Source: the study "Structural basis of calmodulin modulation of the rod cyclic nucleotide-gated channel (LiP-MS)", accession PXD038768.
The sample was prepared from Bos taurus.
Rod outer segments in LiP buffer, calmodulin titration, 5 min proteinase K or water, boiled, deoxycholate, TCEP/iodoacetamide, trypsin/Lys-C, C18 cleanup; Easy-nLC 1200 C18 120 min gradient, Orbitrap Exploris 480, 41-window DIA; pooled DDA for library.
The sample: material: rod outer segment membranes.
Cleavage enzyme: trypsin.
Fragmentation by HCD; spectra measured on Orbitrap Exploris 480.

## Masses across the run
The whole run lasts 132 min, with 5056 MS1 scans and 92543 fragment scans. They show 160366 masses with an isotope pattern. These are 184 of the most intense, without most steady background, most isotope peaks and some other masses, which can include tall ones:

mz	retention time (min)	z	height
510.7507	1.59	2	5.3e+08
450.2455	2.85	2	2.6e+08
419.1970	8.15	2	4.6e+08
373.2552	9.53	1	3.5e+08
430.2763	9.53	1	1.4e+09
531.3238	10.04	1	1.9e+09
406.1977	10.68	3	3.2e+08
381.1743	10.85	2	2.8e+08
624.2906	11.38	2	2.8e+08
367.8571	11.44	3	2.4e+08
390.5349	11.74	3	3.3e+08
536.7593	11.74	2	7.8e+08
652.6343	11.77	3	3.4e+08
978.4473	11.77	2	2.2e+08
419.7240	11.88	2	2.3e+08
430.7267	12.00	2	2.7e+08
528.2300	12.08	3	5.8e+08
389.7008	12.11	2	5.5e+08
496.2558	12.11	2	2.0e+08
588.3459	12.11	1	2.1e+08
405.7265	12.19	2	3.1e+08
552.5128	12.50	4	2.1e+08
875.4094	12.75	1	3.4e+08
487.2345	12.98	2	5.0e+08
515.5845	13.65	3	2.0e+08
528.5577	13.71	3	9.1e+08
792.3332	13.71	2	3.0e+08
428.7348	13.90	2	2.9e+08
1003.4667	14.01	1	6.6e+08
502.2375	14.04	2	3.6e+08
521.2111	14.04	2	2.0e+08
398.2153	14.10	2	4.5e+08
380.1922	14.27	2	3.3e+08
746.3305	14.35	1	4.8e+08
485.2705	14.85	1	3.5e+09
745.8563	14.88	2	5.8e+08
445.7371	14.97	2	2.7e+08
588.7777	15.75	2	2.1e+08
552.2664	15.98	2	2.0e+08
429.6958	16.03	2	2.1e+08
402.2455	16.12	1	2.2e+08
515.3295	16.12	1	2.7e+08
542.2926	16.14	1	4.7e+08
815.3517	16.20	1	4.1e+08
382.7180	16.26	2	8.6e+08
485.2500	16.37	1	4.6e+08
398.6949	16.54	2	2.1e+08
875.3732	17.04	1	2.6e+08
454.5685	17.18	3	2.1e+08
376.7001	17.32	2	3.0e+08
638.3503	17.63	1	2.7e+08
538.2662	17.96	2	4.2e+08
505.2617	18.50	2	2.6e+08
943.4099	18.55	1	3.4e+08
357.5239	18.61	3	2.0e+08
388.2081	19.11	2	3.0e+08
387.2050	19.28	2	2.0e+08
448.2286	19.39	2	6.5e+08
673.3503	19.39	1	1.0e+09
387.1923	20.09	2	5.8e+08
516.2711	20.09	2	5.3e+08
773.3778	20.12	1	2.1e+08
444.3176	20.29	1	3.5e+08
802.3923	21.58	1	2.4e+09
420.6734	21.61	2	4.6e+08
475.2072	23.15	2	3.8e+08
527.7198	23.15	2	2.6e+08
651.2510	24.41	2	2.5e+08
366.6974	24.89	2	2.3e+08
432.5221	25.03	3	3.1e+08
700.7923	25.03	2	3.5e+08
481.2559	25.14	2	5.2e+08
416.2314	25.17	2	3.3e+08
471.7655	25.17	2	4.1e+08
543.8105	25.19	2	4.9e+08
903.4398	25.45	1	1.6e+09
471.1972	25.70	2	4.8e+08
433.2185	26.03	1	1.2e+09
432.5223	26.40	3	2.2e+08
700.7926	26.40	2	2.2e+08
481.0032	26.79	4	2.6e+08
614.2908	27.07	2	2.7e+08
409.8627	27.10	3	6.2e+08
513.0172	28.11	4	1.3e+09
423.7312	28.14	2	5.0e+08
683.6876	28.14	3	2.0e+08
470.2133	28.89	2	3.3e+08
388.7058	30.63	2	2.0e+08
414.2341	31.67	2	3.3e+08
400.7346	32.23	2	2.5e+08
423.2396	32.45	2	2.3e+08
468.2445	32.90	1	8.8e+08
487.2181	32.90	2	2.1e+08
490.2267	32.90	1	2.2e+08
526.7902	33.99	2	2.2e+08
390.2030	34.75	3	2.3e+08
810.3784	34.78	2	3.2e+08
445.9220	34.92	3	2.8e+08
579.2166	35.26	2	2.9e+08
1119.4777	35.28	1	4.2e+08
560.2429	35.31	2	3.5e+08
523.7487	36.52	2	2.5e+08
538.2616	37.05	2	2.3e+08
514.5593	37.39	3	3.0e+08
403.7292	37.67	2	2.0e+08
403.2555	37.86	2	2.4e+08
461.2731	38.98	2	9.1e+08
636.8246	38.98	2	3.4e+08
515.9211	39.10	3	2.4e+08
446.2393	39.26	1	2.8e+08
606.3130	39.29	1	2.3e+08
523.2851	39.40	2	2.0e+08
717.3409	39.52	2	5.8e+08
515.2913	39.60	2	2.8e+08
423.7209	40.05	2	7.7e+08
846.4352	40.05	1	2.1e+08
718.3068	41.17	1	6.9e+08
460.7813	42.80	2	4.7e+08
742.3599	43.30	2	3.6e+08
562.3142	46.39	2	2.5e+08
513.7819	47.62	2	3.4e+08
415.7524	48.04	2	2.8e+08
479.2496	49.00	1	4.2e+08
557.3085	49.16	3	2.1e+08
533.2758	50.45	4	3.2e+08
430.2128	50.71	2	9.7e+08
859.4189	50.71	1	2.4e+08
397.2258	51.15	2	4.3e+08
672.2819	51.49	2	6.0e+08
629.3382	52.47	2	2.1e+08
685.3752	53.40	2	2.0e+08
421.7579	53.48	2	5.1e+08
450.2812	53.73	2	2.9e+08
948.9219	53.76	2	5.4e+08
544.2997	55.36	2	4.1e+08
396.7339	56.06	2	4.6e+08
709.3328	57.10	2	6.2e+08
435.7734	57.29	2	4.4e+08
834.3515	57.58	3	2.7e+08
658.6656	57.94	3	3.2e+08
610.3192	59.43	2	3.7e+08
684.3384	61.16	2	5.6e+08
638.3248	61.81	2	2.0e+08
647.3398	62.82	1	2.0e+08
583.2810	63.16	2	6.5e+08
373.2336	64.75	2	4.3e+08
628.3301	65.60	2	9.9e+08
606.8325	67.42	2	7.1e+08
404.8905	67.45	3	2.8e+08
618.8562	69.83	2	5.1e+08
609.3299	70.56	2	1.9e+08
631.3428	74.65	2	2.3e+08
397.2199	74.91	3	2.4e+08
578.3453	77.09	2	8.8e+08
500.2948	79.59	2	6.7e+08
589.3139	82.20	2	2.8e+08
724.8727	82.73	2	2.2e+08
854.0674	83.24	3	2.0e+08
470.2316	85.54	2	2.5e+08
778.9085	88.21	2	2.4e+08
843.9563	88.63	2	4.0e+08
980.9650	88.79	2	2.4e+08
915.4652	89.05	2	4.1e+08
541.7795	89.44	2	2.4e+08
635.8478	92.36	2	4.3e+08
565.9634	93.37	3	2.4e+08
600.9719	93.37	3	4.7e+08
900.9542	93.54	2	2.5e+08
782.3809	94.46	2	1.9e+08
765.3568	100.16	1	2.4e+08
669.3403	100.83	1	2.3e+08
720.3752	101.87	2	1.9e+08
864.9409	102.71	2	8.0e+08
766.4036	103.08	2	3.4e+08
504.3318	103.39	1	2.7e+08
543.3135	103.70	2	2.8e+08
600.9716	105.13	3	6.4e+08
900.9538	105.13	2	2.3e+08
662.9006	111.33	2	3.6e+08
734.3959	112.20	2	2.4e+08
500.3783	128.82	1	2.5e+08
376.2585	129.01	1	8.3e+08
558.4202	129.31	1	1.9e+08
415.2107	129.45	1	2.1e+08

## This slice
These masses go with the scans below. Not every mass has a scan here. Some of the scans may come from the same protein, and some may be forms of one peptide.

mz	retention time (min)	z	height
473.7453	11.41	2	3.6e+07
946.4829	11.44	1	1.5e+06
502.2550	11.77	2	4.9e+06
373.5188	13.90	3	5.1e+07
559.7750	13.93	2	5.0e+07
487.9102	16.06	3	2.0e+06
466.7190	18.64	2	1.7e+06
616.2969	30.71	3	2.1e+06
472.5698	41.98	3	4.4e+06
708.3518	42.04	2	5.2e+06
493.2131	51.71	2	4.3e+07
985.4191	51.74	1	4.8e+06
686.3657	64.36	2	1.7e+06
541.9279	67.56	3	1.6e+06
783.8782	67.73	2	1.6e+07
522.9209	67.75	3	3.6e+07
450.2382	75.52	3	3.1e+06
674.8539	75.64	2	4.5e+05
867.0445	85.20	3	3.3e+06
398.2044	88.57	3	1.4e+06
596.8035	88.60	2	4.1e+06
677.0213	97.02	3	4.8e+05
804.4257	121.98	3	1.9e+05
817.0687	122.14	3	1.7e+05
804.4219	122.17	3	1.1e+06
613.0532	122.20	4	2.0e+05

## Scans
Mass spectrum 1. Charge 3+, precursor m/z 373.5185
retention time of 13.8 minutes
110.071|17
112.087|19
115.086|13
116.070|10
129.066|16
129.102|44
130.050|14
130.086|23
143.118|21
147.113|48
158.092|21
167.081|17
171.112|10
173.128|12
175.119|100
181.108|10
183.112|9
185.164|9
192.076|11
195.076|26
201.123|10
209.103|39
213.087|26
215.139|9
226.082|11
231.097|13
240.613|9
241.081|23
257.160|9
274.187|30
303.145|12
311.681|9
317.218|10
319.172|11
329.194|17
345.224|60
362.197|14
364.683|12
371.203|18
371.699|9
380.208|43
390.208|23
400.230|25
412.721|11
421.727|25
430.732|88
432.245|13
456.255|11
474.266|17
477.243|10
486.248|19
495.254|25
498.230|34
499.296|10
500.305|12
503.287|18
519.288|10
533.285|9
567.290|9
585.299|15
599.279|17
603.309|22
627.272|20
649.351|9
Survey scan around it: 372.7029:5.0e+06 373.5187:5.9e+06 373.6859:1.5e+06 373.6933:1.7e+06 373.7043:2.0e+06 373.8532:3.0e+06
Candidates, best first:
  EETREEAVR, 0.99
Ion assignments: 175.119 -> y1, 274.187 -> y2, 345.224 -> y3, 474.266 -> y4, 603.309 -> y5, 380.208 -> y6 2+, 430.732 -> y7 2+, 495.254 -> y8 2+, 158.092 -> y1-NH3, 257.160 -> y2-NH3, 456.255 -> y4-H2O, 585.299 -> y5-H2O, 371.203 -> y6-H2O 2+, 371.699 -> y6-NH3 2+, 421.727 -> y7-H2O 2+, 486.248 -> y8-H2O 2+, 241.081 -> b2-H2O, 498.230 -> b4-H2O, 627.272 -> b5-H2O, 231.097 -> a2, 143.118 -> internal AV-CO, 171.112 -> internal AV, 112.087 -> R-NH3 immonium

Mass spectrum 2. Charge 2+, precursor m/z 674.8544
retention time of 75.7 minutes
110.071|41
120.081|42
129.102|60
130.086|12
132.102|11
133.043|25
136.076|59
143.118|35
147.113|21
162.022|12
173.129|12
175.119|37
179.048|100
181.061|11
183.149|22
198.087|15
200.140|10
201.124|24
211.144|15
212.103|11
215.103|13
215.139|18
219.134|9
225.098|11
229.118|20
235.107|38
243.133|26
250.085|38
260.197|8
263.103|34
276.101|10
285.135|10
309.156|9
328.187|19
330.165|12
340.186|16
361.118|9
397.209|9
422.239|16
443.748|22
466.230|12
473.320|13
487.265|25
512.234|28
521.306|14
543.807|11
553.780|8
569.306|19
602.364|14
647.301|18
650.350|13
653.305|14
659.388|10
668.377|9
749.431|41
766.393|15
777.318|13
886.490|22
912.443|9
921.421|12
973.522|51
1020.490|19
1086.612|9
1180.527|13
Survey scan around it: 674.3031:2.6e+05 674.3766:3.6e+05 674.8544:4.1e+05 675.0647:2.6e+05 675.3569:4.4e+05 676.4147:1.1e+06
Candidates, best first:
  DFISHFEGLKR, 0.99
Ion assignments: 175.119 -> y1, 473.320 -> y4, 602.364 -> y5, 749.431 -> y6, 886.490 -> y7, 443.748 -> y7 2+, 973.522 -> y8, 487.265 -> y8 2+, 1086.612 -> y9, 543.807 -> y9 2+, 263.103 -> b2, 235.107 -> a2, 110.071 -> H immonium, 120.081 -> F immonium

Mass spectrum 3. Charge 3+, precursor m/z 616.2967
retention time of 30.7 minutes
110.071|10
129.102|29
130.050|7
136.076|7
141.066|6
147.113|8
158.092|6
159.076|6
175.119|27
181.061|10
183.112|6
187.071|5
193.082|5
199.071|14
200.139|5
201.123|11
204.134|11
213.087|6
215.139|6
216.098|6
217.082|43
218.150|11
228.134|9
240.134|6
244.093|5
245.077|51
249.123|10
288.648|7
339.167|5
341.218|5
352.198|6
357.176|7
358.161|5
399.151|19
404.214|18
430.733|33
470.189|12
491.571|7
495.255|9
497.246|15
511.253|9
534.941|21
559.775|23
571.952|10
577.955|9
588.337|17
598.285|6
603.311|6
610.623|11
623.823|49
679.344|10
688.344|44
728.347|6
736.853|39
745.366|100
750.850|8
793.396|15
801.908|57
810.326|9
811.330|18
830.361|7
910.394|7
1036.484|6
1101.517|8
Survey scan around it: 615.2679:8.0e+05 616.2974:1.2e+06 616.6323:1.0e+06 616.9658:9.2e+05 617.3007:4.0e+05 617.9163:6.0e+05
Relative to scan 1, the neutral mass is about 728.33 Da heavier. The peaks in common include scan 1's y1, y5, y7 2+ and y8 2+.
Candidates, best first:
  DELNEKEETREEAVR, 0.99
Ion assignments: 175.119 -> y1, 603.311 -> y5, 430.733 -> y7 2+, 495.255 -> y8 2+, 559.775 -> y9 2+, 623.823 -> y10 2+, 688.344 -> y11 2+, 745.366 -> y12 2+, 497.246 -> y12 3+, 801.908 -> y13 2+, 534.941 -> y13 3+, 577.955 -> y14 3+, 245.077 -> b2, 358.161 -> b3, 158.092 -> y1-NH3, 1101.517 -> y9-NH3, 679.344 -> y11-H2O 2+, 736.853 -> y12-NH3 2+, 793.396 -> y13-NH3 2+, 217.082 -> a2, 610.623 -> parent-NH3 3+, 200.139 -> internal LN-CO, 216.098 -> internal NE-CO, 228.134 -> internal LN, 244.093 -> internal NE, 339.167 -> internal ELN-H2O, 357.176 -> internal ELN

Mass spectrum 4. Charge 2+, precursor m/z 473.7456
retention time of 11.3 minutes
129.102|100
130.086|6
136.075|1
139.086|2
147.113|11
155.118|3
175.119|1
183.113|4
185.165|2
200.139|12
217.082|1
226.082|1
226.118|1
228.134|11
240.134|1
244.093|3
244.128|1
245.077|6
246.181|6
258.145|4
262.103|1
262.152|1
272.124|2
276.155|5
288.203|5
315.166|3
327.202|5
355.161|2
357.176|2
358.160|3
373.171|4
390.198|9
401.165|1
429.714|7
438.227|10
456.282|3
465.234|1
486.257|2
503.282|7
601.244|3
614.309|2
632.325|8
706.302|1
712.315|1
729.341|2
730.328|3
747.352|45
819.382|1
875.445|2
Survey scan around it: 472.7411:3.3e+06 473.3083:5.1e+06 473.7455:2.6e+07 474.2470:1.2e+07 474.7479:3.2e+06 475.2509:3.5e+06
Candidates, best first:
  AKDELNEK, 0.99
Ion assignments: 147.113 -> y1, 276.155 -> y2, 390.198 -> y3, 503.282 -> y4, 632.325 -> y5, 747.352 -> y6, 875.445 -> y7, 438.227 -> y7 2+, 200.139 -> b2, 315.166 -> b3, 129.102 -> y1-H2O, 130.086 -> y1-NH3, 258.145 -> y2-H2O, 373.171 -> y3-NH3, 486.257 -> y4-NH3, 614.309 -> y5-H2O, 729.341 -> y6-H2O, 730.328 -> y6-NH3, 429.714 -> y7-NH3 2+, 183.113 -> b2-NH3, 465.234 -> parent-NH3 2+, 217.082 -> internal DE-CO, 226.082 -> internal NE-H2O, 228.134 -> internal LN, 244.093 -> internal NE, 244.128 -> internal KD, 245.077 -> internal DE, 357.176 -> internal ELN, 358.160 -> internal DEL

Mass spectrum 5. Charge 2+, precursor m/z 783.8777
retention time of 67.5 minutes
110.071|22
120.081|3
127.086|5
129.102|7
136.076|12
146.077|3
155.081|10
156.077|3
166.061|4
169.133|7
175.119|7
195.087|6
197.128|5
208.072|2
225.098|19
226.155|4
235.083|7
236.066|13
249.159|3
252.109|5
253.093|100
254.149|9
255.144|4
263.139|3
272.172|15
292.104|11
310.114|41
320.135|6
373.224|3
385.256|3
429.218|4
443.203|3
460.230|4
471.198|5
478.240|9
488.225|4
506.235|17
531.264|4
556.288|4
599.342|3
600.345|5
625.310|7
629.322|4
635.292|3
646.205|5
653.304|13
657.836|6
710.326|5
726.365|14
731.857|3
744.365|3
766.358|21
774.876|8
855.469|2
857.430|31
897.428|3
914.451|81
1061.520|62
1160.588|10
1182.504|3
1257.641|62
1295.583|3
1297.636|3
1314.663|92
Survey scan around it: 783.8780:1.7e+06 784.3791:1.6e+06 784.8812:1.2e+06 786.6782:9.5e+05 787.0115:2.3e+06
Candidates, best first:
  DHGPVFGPC[Carbamidomethyl]SQLPR, 0.99
Ion assignments: 175.119 -> y1, 272.172 -> y2, 385.256 -> y3, 600.345 -> y5, 857.430 -> y7, 429.218 -> y7 2+, 914.451 -> y8, 1061.520 -> y9, 531.264 -> y9 2+, 1160.588 -> y10, 1257.641 -> y11, 629.322 -> y11 2+, 1314.663 -> y12, 657.836 -> y12 2+, 726.365 -> y13 2+, 253.093 -> b2, 310.114 -> b3, 506.235 -> b5, 653.304 -> b6, 710.326 -> b7, 1182.504 -> b11, 1295.583 -> b12, 255.144 -> y2-NH3, 897.428 -> y8-NH3, 1297.636 -> y12-NH3, 235.083 -> b2-H2O, 292.104 -> b3-H2O, 488.225 -> b5-H2O, 635.292 -> b6-H2O, 225.098 -> a2, 478.240 -> a5, 625.310 -> a6, 774.876 -> parent-H2O 2+, 127.086 -> internal GP-CO, 155.081 -> internal GP, 169.133 -> internal PV-CO, 195.087 -> internal HG, 197.128 -> internal PV, 254.149 -> internal GPV, 110.071 -> H immonium, 120.081 -> F immonium

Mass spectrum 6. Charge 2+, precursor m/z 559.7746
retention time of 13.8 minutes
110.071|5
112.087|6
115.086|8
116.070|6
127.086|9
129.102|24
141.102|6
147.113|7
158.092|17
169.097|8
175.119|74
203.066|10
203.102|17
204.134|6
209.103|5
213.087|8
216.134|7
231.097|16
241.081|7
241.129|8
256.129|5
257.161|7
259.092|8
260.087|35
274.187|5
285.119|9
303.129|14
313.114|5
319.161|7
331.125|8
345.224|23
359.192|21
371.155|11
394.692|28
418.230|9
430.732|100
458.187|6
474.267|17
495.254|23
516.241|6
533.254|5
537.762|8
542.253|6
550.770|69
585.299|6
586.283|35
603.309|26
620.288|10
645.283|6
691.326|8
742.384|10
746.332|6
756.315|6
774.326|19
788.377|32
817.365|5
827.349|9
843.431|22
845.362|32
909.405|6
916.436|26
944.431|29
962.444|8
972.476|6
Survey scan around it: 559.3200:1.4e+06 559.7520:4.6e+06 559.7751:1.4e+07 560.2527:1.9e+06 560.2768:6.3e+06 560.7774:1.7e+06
The same neutral mass as scan 1, in a different charge state and at about the same time. Recurring here: scan 1's y1, y2, y3, y4, y5, y7 2+ and y8 2+.
Candidates, best first:
  EETREEAVR, 0.99
Ion assignments: 175.119 -> y1, 274.187 -> y2, 345.224 -> y3, 474.267 -> y4, 603.309 -> y5, 430.732 -> y7 2+, 495.254 -> y8 2+, 259.092 -> b2, 516.241 -> b4, 645.283 -> b5, 774.326 -> b6, 845.362 -> b7, 944.431 -> b8, 158.092 -> y1-NH3, 257.161 -> y2-NH3, 585.299 -> y5-H2O, 586.283 -> y5-NH3, 742.384 -> y6-NH3, 843.431 -> y7-NH3, 972.476 -> y8-NH3, 241.081 -> b2-H2O, 756.315 -> b6-H2O, 827.349 -> b7-H2O, 231.097 -> a2, 746.332 -> a6, 817.365 -> a7, 916.436 -> a8, 550.770 -> parent-H2O 2+, 112.087 -> R-NH3 immonium

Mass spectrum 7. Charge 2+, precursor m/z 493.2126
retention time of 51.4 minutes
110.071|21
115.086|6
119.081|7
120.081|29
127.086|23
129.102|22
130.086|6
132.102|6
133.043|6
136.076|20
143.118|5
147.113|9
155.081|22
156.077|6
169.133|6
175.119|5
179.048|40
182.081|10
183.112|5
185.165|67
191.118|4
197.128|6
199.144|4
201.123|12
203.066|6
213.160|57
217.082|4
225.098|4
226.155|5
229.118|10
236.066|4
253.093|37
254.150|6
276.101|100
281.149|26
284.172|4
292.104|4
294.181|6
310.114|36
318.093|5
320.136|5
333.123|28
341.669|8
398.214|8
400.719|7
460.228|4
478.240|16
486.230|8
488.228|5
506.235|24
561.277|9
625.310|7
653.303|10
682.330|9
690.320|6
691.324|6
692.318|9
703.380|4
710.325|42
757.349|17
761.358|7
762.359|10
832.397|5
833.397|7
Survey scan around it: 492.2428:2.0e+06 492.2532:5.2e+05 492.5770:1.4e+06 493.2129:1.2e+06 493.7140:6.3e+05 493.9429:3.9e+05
Relative to scan 5, the neutral mass is about 581.33 Da lighter. Shared peaks include that scan's b2, b3, b5, b6 and b7. Shifted by that mass: scan 5's y7 to 276.101 (y2 here), y8 to 333.123 (y3 here).
Candidates, best first:
  DHGPVFGPC[Carbamidomethyl], 0.99
Ion assignments: 179.048 -> y1, 276.101 -> y2, 333.123 -> y3, 253.093 -> b2, 310.114 -> b3, 506.235 -> b5, 653.303 -> b6, 710.325 -> b7, 292.104 -> b3-H2O, 488.228 -> b5-H2O, 692.318 -> b7-H2O, 225.098 -> a2, 478.240 -> a5, 625.310 -> a6, 682.330 -> a7, 127.086 -> internal GP-CO, 155.081 -> internal GP, 169.133 -> internal PV-CO, 197.128 -> internal PV, 254.150 -> internal GPV, 110.071 -> H immonium, 120.081 -> F immonium, 133.043 -> C(cam) immonium

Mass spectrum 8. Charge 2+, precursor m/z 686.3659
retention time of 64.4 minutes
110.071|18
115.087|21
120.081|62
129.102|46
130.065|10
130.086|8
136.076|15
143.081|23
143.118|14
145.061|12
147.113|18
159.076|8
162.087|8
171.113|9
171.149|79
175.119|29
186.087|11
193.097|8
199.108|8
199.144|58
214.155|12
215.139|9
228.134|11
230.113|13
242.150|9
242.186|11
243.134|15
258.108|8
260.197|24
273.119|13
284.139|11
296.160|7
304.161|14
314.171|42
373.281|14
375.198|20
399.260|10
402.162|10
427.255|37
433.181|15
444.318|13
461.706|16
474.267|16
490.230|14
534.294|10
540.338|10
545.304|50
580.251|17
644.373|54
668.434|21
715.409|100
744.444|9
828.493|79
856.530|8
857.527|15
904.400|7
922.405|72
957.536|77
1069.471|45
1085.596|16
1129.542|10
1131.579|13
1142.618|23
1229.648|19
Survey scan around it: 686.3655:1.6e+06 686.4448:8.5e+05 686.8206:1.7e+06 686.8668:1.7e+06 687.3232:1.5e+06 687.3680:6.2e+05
Candidates, best first:
  AASGQELAVAVAER, 0.99
Ion assignments: 175.119 -> y1, 304.161 -> y2, 375.198 -> y3, 474.267 -> y4, 545.304 -> y5, 644.373 -> y6, 715.409 -> y7, 828.493 -> y8, 957.536 -> y9, 1085.596 -> y10, 1142.618 -> y11, 1229.648 -> y12, 143.081 -> b2, 230.113 -> b3, 534.294 -> y10-H2O 2+, 115.087 -> a2, 242.150 -> internal AVA, 273.119 -> internal SGQ, 296.160 -> internal ELA-H2O, 314.171 -> internal ELA, 402.162 -> internal SGQE

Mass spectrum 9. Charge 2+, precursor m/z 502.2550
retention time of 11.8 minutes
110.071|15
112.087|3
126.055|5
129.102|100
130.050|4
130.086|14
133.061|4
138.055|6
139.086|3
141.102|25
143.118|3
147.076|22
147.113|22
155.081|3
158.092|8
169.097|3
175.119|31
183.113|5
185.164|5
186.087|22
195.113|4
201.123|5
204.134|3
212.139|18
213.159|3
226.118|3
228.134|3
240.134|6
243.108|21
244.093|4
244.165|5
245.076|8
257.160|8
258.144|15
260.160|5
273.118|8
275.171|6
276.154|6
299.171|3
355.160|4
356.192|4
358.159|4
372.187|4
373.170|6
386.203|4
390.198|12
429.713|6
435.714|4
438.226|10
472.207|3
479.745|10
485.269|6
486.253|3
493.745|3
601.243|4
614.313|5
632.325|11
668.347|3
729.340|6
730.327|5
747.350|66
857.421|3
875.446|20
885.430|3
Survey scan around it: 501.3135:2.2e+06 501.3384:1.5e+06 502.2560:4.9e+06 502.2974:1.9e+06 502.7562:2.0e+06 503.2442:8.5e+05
Compared with scan 4, the neutral mass is about 57.02 Da heavier. Shared peaks include scan 4's y1, y2, y3, y5, y6, y7 and y7 2+. Moved by the same mass: scan 4's b2 to 257.160, b3 to 372.187.
Candidates, best first:
  [Carbamidomethyl]-AKDELNEK, 0.85
Ion assignments: 147.113 -> y1, 276.154 -> y2, 390.198 -> y3, 632.325 -> y5, 747.350 -> y6, 875.446 -> y7, 438.226 -> y7 2+, 257.160 -> b2, 372.187 -> b3, 614.313 -> b5, 129.102 -> y1-H2O, 130.086 -> y1-NH3, 258.144 -> y2-H2O, 373.170 -> y3-NH3, 485.269 -> y4-H2O, 486.253 -> y4-NH3, 729.340 -> y6-H2O, 730.327 -> y6-NH3, 429.713 -> y7-NH3 2+, 240.134 -> b2-NH3, 355.160 -> b3-NH3, 493.745 -> parent-NH3 2+, 358.159 -> internal DEL, 472.207 -> internal DELN

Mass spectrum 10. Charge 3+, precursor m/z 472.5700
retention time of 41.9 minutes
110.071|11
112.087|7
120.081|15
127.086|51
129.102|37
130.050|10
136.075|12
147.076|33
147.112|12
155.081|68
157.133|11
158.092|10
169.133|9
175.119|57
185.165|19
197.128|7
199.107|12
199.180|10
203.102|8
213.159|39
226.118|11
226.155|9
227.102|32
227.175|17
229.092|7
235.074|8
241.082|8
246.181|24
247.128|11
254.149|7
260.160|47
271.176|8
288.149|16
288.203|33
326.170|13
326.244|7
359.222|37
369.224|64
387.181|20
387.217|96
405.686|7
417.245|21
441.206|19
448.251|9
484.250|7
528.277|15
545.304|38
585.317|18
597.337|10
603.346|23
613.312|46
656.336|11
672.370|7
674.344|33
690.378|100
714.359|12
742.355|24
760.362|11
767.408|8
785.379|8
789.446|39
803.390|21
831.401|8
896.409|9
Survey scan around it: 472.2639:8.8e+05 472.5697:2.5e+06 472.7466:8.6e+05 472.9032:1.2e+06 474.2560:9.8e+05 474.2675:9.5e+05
Candidates, best first:
  RMVPEEEQELR, 0.99
Ion assignments: 175.119 -> y1, 288.203 -> y2, 417.245 -> y3, 545.304 -> y4, 674.344 -> y5, 803.390 -> y6, 288.149 -> b2, 387.217 -> b3, 613.312 -> b5, 742.355 -> b6, 158.092 -> y1-NH3, 271.176 -> y2-NH3, 528.277 -> y4-NH3, 656.336 -> y5-H2O, 785.379 -> y6-H2O, 359.222 -> a3, 585.317 -> a5, 714.359 -> a6, 326.170 -> internal VPE, 112.087 -> R-NH3 immonium

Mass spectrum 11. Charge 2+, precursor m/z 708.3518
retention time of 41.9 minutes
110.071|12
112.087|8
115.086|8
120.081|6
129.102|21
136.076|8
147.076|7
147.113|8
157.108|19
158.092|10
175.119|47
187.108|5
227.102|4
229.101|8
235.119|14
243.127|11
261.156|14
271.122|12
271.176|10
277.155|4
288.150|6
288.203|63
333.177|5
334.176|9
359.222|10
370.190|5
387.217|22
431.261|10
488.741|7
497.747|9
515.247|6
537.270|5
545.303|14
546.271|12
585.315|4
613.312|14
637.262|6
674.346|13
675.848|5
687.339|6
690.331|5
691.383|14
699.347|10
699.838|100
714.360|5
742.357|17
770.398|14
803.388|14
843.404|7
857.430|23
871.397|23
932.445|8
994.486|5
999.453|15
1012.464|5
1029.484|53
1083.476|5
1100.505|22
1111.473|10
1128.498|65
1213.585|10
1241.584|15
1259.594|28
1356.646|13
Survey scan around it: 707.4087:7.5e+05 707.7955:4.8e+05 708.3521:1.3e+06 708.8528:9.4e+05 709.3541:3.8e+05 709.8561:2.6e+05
Same neutral mass as scan 10, in a different charge state and at about the same time. The peaks in common include that scan's b3, b5, b6, y1, y2, y4, y5 and y6.
Candidates, best first:
  RMVPEEEQELR, 0.99
Ion assignments: 175.119 -> y1, 288.203 -> y2, 545.303 -> y4, 674.346 -> y5, 803.388 -> y6, 1029.484 -> y8, 515.247 -> y8 2+, 1259.594 -> y10, 288.150 -> b2, 387.217 -> b3, 613.312 -> b5, 742.357 -> b6, 871.397 -> b7, 999.453 -> b8, 1128.498 -> b9, 1241.584 -> b10, 157.108 -> y1-H2O, 158.092 -> y1-NH3, 271.176 -> y2-NH3, 1012.464 -> y8-NH3, 271.122 -> b2-NH3, 370.190 -> b3-NH3, 1111.473 -> b9-NH3, 359.222 -> a3, 585.315 -> a5, 714.360 -> a6, 843.404 -> a7, 1100.505 -> a9, 1213.585 -> a10, 699.347 -> parent-H2O 2+, 699.838 -> parent-NH3 2+, 227.102 -> internal PE, 112.087 -> R-NH3 immonium

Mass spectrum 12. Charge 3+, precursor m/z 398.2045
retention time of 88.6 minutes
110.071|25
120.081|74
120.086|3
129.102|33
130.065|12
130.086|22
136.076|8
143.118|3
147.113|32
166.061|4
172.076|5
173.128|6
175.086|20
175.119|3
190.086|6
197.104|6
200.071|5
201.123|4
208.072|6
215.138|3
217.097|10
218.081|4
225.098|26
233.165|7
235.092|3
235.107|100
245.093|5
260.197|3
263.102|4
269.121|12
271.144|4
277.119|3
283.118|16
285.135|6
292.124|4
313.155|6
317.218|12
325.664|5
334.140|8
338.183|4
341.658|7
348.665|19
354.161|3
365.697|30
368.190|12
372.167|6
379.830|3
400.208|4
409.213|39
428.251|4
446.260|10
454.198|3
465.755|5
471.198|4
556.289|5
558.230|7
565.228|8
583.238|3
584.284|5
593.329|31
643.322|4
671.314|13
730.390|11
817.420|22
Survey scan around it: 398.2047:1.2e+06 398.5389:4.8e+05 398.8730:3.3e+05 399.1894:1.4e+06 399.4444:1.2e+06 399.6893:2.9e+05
Compared with scan 2, this peptide measures about 156.10 Da lighter. The peaks in common include that scan's b2. Shifted by that mass, divided by the ion's charge: that scan's y4 to 317.218 (y3 here), y5 to 446.260 (y4 here), y6 to 593.329 (y5 here), y7 to 730.390 (y6 here), y7 2+ to 365.697 (y6 2+ here).
Candidates, best first:
  DFISHFEGLK, 0.99
Ion assignments: 147.113 -> y1, 260.197 -> y2, 317.218 -> y3, 446.260 -> y4, 593.329 -> y5, 730.390 -> y6, 365.697 -> y6 2+, 817.420 -> y7, 409.213 -> y7 2+, 465.755 -> y8 2+, 263.102 -> b2, 129.102 -> y1-H2O, 130.086 -> y1-NH3, 428.251 -> y4-H2O, 400.208 -> y7-H2O 2+, 245.093 -> b2-H2O, 235.107 -> a2, 173.128 -> internal IS-CO, 197.104 -> internal SH-CO, 201.123 -> internal IS, 225.098 -> internal SH, 277.119 -> internal FE, 285.135 -> internal HF, 334.140 -> internal FEG, 338.183 -> internal ISH, 372.167 -> internal SHF, 471.198 -> internal HFEG, 110.071 -> H immonium, 120.081 -> F immonium

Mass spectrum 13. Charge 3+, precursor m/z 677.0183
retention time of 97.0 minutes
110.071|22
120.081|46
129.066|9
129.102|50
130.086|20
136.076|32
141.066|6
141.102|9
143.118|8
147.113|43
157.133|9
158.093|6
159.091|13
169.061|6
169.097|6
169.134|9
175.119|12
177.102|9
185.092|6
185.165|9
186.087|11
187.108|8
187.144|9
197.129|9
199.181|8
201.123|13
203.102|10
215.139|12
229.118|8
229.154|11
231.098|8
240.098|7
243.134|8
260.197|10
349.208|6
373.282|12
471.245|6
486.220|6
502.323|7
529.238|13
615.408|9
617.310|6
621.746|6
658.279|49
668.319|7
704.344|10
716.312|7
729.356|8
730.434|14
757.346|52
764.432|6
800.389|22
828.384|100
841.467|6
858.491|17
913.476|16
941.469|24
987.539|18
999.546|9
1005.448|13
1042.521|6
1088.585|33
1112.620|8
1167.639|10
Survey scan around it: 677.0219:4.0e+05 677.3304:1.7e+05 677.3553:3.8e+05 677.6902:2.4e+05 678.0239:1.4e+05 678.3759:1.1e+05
Candidates, best first:
  RQEDEVAITEQDLELIK, 0.99
Ion assignments: 147.113 -> y1, 260.197 -> y2, 373.282 -> y3, 187.144 -> y3 2+, 502.323 -> y4, 615.408 -> y5, 730.434 -> y6, 858.491 -> y7, 987.539 -> y8, 1088.585 -> y9, 529.238 -> b4, 658.279 -> b5, 757.346 -> b6, 828.384 -> b7, 941.469 -> b8, 1042.521 -> b9, 129.102 -> y1-H2O, 130.086 -> y1-NH3, 841.467 -> y7-NH3, 729.356 -> a6, 800.389 -> a7, 913.476 -> a8, 197.129 -> internal IT-H2O, 201.123 -> internal EV-CO, 203.102 -> internal TE-CO, 215.139 -> internal IT, 229.118 -> internal EV, 231.098 -> internal TE, 243.134 -> internal LE, 471.245 -> internal DLEL, 486.220 -> internal EQDL

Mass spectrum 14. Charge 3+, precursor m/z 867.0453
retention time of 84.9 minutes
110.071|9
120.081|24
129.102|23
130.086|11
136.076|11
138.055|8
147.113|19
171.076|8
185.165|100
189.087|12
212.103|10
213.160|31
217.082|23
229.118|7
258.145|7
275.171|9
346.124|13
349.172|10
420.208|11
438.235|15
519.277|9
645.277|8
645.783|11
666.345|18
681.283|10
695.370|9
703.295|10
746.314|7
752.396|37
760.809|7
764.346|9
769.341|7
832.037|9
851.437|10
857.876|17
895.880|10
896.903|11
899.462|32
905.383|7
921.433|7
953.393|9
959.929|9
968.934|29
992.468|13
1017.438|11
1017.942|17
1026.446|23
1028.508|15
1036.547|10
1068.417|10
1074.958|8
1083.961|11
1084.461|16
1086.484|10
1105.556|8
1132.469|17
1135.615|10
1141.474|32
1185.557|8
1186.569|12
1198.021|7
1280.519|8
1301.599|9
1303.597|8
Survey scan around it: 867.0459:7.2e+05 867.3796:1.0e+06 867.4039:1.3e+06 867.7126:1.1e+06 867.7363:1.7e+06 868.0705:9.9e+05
Candidates, best first: unknown

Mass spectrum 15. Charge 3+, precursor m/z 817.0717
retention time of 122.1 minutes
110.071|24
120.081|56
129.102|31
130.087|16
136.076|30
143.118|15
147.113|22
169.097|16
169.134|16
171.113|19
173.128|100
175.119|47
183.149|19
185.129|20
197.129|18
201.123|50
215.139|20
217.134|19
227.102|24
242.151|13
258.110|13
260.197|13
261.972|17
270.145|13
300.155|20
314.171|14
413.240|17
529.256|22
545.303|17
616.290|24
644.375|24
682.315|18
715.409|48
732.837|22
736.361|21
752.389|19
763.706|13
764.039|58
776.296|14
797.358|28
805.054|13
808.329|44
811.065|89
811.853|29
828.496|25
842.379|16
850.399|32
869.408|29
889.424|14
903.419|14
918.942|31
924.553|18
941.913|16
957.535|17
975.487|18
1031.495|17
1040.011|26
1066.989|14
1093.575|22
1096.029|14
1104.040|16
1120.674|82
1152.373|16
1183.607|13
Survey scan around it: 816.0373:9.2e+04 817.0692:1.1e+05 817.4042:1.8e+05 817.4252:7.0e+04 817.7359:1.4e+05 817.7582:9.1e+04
Compared with scan 8, this peptide measures about 1077.48 Da heavier. The peaks in common include that scan's y1, y5, y6, y7, y8 and y9.
Candidates, best first:
  ELQELVQAEAASGQELAVAVAER + a potassium ion in place of a proton (+37.956 Da) (site open), 0.90
Ion assignments: 175.119 -> y1, 545.303 -> y5, 644.375 -> y6, 715.409 -> y7, 828.496 -> y8, 957.535 -> y9, 869.408 -> y17 2+, 918.942 -> y18 2+, 975.487 -> y19 2+, 1040.011 -> y20 2+, 1104.040 -> y21 2+, 736.361 -> y21 3+, 314.171 -> y6-NH3 2+, 1031.495 -> y20-NH3 2+, 215.139 -> a2, 811.065 -> parent-H2O 3+, 242.151 -> internal AVA, 300.155 -> internal VAE, 413.240 -> internal ELAV

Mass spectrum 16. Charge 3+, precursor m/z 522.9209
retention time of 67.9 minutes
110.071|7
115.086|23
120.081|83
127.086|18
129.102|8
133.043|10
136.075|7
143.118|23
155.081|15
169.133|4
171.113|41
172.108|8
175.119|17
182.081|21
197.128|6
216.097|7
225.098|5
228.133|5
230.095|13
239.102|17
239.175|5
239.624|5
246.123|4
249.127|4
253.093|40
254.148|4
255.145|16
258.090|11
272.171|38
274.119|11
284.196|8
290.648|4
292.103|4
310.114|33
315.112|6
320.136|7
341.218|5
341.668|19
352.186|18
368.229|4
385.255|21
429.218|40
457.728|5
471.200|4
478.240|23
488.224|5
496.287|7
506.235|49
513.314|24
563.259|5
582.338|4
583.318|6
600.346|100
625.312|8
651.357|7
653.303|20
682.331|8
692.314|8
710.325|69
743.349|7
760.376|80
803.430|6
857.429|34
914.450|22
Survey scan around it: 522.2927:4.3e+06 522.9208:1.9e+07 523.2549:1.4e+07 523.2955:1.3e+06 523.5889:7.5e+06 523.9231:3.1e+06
The same neutral mass as scan 5, in a different charge state and at about the same time. Shared peaks include that scan's b7, y1, y2, y3, y5, y7, y7 2+ and y8.
Candidates, best first:
  DHGPVFGPC[Carbamidomethyl]SQLPR, 0.99
Ion assignments: 175.119 -> y1, 272.171 -> y2, 385.255 -> y3, 513.314 -> y4, 600.346 -> y5, 760.376 -> y6, 857.429 -> y7, 429.218 -> y7 2+, 914.450 -> y8, 457.728 -> y8 2+, 253.093 -> b2, 310.114 -> b3, 506.235 -> b5, 653.303 -> b6, 710.325 -> b7, 255.145 -> y2-NH3, 368.229 -> y3-NH3, 496.287 -> y4-NH3, 582.338 -> y5-H2O, 583.318 -> y5-NH3, 743.349 -> y6-NH3, 292.103 -> b3-H2O, 488.224 -> b5-H2O, 692.314 -> b7-H2O, 225.098 -> a2, 478.240 -> a5, 625.312 -> a6, 682.331 -> a7, 127.086 -> internal GP-CO, 155.081 -> internal GP, 169.133 -> internal PV-CO, 197.128 -> internal PV, 216.097 -> internal SQ, 230.095 -> internal PC[Carbamidomethyl]-CO, 254.148 -> internal GPV, 258.090 -> internal PC[Carbamidomethyl], 315.112 -> internal GPC[Carbamidomethyl], 110.071 -> H immonium, 120.081 -> F immonium, 133.043 -> C(cam) immonium

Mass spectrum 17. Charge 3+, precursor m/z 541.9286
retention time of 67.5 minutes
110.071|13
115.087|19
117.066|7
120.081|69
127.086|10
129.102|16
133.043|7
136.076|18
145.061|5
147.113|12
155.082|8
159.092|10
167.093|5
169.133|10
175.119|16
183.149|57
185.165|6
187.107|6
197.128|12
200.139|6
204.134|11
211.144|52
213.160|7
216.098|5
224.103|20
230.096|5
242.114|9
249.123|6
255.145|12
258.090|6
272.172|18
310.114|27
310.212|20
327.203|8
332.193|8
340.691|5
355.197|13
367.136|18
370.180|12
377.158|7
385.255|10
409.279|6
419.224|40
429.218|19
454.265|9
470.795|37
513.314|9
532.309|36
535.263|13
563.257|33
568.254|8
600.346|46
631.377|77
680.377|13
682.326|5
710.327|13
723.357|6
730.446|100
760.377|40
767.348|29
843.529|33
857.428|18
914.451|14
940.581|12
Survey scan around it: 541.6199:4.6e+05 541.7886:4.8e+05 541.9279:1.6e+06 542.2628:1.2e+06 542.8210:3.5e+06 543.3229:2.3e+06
Against scan 16, the neutral mass is about 57.02 Da heavier. Recurring here: that scan's y2, y3, y4, y5, y6, y7, y7 2+ and y8. Shifted by that mass: scan 16's b2 to 310.114, b3 to 367.136, b5 to 563.257, b6 to 710.327, b7 to 767.348.
Candidates, best first:
  DH[Carbamidomethyl]GPVFGPC[Carbamidomethyl]SQLPR, 0.55
  [Carbamidomethyl]-DHGPVFGPC[Carbamidomethyl]SQLPR, 0.10
  D[Carbamidomethyl]HGPVFGPC[Carbamidomethyl]SQLPR, 0.05
Ion assignments (top candidate): 175.119 -> y1, 272.172 -> y2, 385.255 -> y3, 513.314 -> y4, 600.346 -> y5, 760.377 -> y6, 857.428 -> y7, 429.218 -> y7 2+, 914.451 -> y8, 310.114 -> b2, 367.136 -> b3, 563.257 -> b5, 710.327 -> b6, 767.348 -> b7, 255.145 -> y2-NH3, 535.263 -> a5, 682.326 -> a6, 110.071 -> H immonium, 120.081 -> F immonium, 133.043 -> C(cam) immonium

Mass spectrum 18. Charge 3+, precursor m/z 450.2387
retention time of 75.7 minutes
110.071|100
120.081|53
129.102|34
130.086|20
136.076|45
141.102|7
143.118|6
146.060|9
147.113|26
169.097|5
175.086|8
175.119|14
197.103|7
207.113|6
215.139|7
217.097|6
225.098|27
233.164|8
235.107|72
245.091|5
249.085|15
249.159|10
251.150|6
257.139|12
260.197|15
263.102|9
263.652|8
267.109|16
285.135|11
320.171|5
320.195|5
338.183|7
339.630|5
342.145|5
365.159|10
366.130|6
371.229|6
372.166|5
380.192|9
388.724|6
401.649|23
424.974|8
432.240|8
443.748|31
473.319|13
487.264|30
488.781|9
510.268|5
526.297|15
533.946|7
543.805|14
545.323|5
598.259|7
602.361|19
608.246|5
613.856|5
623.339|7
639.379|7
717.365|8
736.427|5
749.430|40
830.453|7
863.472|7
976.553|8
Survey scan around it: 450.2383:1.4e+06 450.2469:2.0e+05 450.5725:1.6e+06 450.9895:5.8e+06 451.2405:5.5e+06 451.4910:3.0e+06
The same neutral mass as scan 2, in a different charge state and at about the same time. Shared peaks include scan 2's b2, y1, y4, y5, y6, y7 2+, y8 2+ and y9 2+.
Candidates, best first:
  DFISHFEGLKR, 0.99
Ion assignments: 175.119 -> y1, 473.319 -> y4, 602.361 -> y5, 749.430 -> y6, 443.748 -> y7 2+, 487.264 -> y8 2+, 543.805 -> y9 2+, 263.102 -> b2, 245.091 -> b2-H2O, 235.107 -> a2, 197.103 -> internal SH-CO, 225.098 -> internal SH, 257.139 -> internal HF-CO, 285.135 -> internal HF, 320.171 -> internal ISH-H2O, 338.183 -> internal ISH, 372.166 -> internal SHF, 110.071 -> H immonium, 120.081 -> F immonium
Further peaks fit a co-eluting peptide: NPAYEHILSHLHEIK/4 at m/z 450.99, with 147.113 -> y1, 260.197 -> y2, 526.297 -> y4, 639.379 -> y5, 863.472 -> y7, 976.553 -> y8

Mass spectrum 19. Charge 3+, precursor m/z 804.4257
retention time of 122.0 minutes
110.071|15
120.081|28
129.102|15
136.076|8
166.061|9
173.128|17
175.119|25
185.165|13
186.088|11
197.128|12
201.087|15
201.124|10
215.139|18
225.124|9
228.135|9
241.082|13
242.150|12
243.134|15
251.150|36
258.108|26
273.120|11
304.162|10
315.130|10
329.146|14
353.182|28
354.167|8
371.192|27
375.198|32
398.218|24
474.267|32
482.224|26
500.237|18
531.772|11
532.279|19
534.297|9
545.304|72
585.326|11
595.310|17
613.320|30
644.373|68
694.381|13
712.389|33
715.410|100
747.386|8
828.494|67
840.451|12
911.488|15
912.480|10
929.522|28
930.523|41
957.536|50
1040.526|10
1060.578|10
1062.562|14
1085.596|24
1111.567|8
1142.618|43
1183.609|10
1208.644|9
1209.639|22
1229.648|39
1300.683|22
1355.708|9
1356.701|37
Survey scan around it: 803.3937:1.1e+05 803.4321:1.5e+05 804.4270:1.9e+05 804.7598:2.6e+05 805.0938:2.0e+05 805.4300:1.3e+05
Relative to scan 15, this peptide measures about 37.94 Da lighter. Recurring here: scan 15's y1, y5, y6, y7, y8 and y9.
Candidates, best first:
  ELQELVQAEAASGQELAVAVAER, 0.90
Ion assignments: 175.119 -> y1, 304.162 -> y2, 375.198 -> y3, 474.267 -> y4, 545.304 -> y5, 644.373 -> y6, 715.410 -> y7, 828.494 -> y8, 957.536 -> y9, 1085.596 -> y10, 1142.618 -> y11, 1229.648 -> y12, 1300.683 -> y13, 243.134 -> b2, 371.192 -> b3, 500.237 -> b4, 613.320 -> b5, 712.389 -> b6, 840.451 -> b7, 911.488 -> b8, 1040.526 -> b9, 1111.567 -> b10, 534.297 -> y10-H2O 2+, 225.124 -> b2-H2O, 353.182 -> b3-H2O, 354.167 -> b3-NH3, 482.224 -> b4-H2O, 595.310 -> b5-H2O, 694.381 -> b6-H2O, 215.139 -> a2, 585.326 -> a5, 186.088 -> internal GQ, 201.087 -> internal AE, 228.135 -> internal VQ, 242.150 -> internal LQ, 258.108 -> internal QE, 273.120 -> internal SGQ, 315.130 -> internal GQE, 329.146 -> internal QAE

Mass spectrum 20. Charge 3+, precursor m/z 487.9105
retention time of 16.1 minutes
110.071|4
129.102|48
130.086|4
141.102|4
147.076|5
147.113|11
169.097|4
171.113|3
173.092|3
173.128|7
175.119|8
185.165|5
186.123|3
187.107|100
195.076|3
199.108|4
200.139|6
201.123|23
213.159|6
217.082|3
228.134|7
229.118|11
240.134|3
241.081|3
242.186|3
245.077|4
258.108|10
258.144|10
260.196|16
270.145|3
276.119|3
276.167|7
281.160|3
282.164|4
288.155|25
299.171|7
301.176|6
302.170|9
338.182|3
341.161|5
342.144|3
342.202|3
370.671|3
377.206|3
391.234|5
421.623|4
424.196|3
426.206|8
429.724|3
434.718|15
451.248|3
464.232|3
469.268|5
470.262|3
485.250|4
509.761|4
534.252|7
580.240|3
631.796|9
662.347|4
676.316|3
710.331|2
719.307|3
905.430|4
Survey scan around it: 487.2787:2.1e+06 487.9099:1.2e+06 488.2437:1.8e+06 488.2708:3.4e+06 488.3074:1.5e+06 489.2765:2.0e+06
Against scan 4, this peptide measures about 515.23 Da heavier. Shared peaks include that scan's b2. Shifted by that mass: that scan's y1 to 662.347 (y5 here), y3 to 905.430 (y7 here).
Candidates, best first:
  AKDELNEKEETR, 0.90
Ion assignments: 175.119 -> y1, 276.167 -> y2, 534.252 -> y4, 662.347 -> y5, 905.430 -> y7, 509.761 -> y8 2+, 631.796 -> y10 2+, 464.232 -> y11 3+, 200.139 -> b2, 270.145 -> b5-H2O 2+

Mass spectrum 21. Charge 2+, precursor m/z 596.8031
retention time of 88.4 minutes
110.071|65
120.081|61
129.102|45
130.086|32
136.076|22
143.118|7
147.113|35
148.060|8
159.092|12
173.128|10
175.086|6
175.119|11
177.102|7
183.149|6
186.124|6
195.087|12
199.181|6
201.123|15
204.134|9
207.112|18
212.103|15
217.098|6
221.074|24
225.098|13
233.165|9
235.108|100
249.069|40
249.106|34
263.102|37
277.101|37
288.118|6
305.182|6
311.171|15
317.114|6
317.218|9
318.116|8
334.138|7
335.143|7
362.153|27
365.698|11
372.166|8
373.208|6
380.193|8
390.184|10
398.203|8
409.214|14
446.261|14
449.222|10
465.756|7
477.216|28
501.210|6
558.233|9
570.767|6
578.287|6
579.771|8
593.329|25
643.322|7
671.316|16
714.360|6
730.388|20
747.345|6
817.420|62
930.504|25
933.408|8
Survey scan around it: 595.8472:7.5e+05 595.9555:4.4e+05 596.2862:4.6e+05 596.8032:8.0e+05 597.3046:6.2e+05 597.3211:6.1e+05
Same neutral mass as scan 12, in a different charge state and at about the same time. Shared peaks include that scan's y3, y4, y5, y6, y6 2+, y7, y7 2+ and y8 2+.
Candidates, best first:
  DFISHFEGLK, 0.99
Ion assignments: 147.113 -> y1, 317.218 -> y3, 446.261 -> y4, 593.329 -> y5, 730.388 -> y6, 365.698 -> y6 2+, 817.420 -> y7, 409.214 -> y7 2+, 930.504 -> y8, 465.756 -> y8 2+, 263.102 -> b2, 747.345 -> b6, 933.408 -> b8, 129.102 -> y1-H2O, 130.086 -> y1-NH3, 235.108 -> a2, 173.128 -> internal IS-CO, 201.123 -> internal IS, 225.098 -> internal SH, 334.138 -> internal FEG, 372.166 -> internal SHF, 501.210 -> internal SHFE, 110.071 -> H immonium, 120.081 -> F immonium

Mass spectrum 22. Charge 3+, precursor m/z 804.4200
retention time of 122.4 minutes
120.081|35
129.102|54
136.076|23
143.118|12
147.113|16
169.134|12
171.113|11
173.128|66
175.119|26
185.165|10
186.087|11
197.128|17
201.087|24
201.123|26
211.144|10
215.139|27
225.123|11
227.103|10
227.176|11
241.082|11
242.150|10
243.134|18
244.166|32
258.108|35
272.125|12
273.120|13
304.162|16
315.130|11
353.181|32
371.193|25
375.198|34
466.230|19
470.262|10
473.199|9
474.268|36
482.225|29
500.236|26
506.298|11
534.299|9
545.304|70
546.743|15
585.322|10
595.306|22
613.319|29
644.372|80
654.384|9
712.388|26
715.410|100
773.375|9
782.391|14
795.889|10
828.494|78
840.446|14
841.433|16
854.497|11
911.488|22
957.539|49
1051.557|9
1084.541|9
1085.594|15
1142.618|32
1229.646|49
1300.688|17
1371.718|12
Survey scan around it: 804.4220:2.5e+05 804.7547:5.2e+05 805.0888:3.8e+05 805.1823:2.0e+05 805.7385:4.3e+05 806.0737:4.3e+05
The same precursor as scan 19 and at about the same time. The peaks in common include scan 19's y6, y7, y8, y9, y10, y11, y12 and y13.
Candidates, best first:
  ELQELVQAEAASGQELAVAVAER, 0.99
Ion assignments: 175.119 -> y1, 304.162 -> y2, 375.198 -> y3, 474.268 -> y4, 545.304 -> y5, 644.372 -> y6, 715.410 -> y7, 828.494 -> y8, 957.539 -> y9, 1085.594 -> y10, 1142.618 -> y11, 1229.646 -> y12, 1300.688 -> y13, 1371.718 -> y14, 243.134 -> b2, 371.193 -> b3, 500.236 -> b4, 613.319 -> b5, 712.388 -> b6, 840.446 -> b7, 911.488 -> b8, 470.262 -> y9-H2O 2+, 534.299 -> y10-H2O 2+, 841.433 -> y17-H2O 2+, 225.123 -> b2-H2O, 353.181 -> b3-H2O, 482.225 -> b4-H2O, 595.306 -> b5-H2O, 215.139 -> a2, 585.322 -> a5, 143.118 -> internal AV-CO, 171.113 -> internal AV, 186.087 -> internal GQ, 201.087 -> internal AE, 242.150 -> internal LQ, 258.108 -> internal QE, 272.125 -> internal AEA, 273.120 -> internal SGQ, 315.130 -> internal GQE

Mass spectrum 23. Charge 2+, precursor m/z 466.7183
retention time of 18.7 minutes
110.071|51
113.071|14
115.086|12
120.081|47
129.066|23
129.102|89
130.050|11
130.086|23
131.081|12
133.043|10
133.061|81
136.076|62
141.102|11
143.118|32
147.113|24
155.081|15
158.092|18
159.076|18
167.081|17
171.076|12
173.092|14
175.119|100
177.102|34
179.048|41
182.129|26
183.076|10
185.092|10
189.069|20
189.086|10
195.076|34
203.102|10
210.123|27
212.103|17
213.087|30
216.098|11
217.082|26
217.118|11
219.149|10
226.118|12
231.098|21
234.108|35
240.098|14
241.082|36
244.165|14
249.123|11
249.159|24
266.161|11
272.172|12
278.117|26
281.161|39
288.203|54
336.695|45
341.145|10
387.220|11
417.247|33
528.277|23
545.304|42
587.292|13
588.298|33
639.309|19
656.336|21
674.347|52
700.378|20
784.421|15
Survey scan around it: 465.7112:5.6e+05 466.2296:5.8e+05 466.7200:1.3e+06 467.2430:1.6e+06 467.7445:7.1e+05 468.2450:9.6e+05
Compared with scan 10, the neutral mass is about 483.27 Da lighter. Shared peaks include scan 10's y1, y2, y3, y4 and y5.
Candidates, best first:
  EEEQELR, 0.99
Ion assignments: 175.119 -> y1, 288.203 -> y2, 417.247 -> y3, 545.304 -> y4, 674.347 -> y5, 158.092 -> y1-NH3, 528.277 -> y4-NH3, 656.336 -> y5-H2O, 241.082 -> b2-H2O, 231.098 -> a2

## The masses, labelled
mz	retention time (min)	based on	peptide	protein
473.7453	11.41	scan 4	AKDELNEK	RLBP1
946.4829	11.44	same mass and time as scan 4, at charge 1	AKDELNEK	RLBP1
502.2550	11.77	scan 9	[Carbamidomethyl]-AKDELNEK	RLBP1
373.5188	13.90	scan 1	EETREEAVR	RLBP1
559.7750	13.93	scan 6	EETREEAVR	RLBP1
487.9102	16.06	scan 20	AKDELNEKEETR	RLBP1
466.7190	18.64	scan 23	EEEQELR	RLBP1
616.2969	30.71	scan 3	DELNEKEETREEAVR	RLBP1
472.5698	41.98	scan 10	RMVPEEEQELR	RLBP1
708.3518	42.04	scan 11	RMVPEEEQELR	RLBP1
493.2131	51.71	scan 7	DHGPVFGPC[Carbamidomethyl]	RLBP1
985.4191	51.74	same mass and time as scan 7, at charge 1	DHGPVFGPC[Carbamidomethyl]	RLBP1
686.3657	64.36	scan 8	AASGQELAVAVAER	RLBP1
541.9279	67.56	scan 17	DH[Carbamidomethyl]GPVFGPC[Carbamidomethyl]SQLPR (uncertain)	RLBP1, if the peptide is right
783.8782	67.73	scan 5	DHGPVFGPC[Carbamidomethyl]SQLPR	RLBP1
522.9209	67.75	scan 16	DHGPVFGPC[Carbamidomethyl]SQLPR	RLBP1
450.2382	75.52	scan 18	DFISHFEGLKR	Glutathione S-transferase (F6QEM8)
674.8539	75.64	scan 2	DFISHFEGLKR	Glutathione S-transferase (F6QEM8)
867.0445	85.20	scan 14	unknown	-
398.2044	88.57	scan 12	DFISHFEGLK	Glutathione S-transferase (F6QEM8)
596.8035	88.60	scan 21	DFISHFEGLK	Glutathione S-transferase (F6QEM8)
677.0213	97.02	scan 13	RQEDEVAITEQDLELIK	STX12
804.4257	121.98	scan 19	ELQELVQAEAASGQELAVAVAER	RLBP1
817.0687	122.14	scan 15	ELQELVQAEAASGQELAVAVAER, carrying a potassium ion in place of a proton (+37.956 Da) at an undetermined site	RLBP1
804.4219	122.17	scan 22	ELQELVQAEAASGQELAVAVAER	RLBP1
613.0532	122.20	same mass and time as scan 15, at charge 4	ELQELVQAEAASGQELAVAVAER with a potassium ion in place of a proton (+37.956 Da); the site is not settled	RLBP1

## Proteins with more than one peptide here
- Scans 1, 3, 4, 5, 6, 7, 8, 9, 10, 11, 15, 16, 19, 20, 22 and 23: 10 peptides of Retinaldehyde-binding protein 1 (RLBP1, P10123). These scans cover residues 9-19, 29-42 and 48-87 of its 317 residues. Scan 17 may belong here too.
- Scans 2, 12, 18 and 21: 2 peptides of Glutathione S-transferase (LOC783879, F6QEM8). These scans cover residues 208-218 of its 243 residues.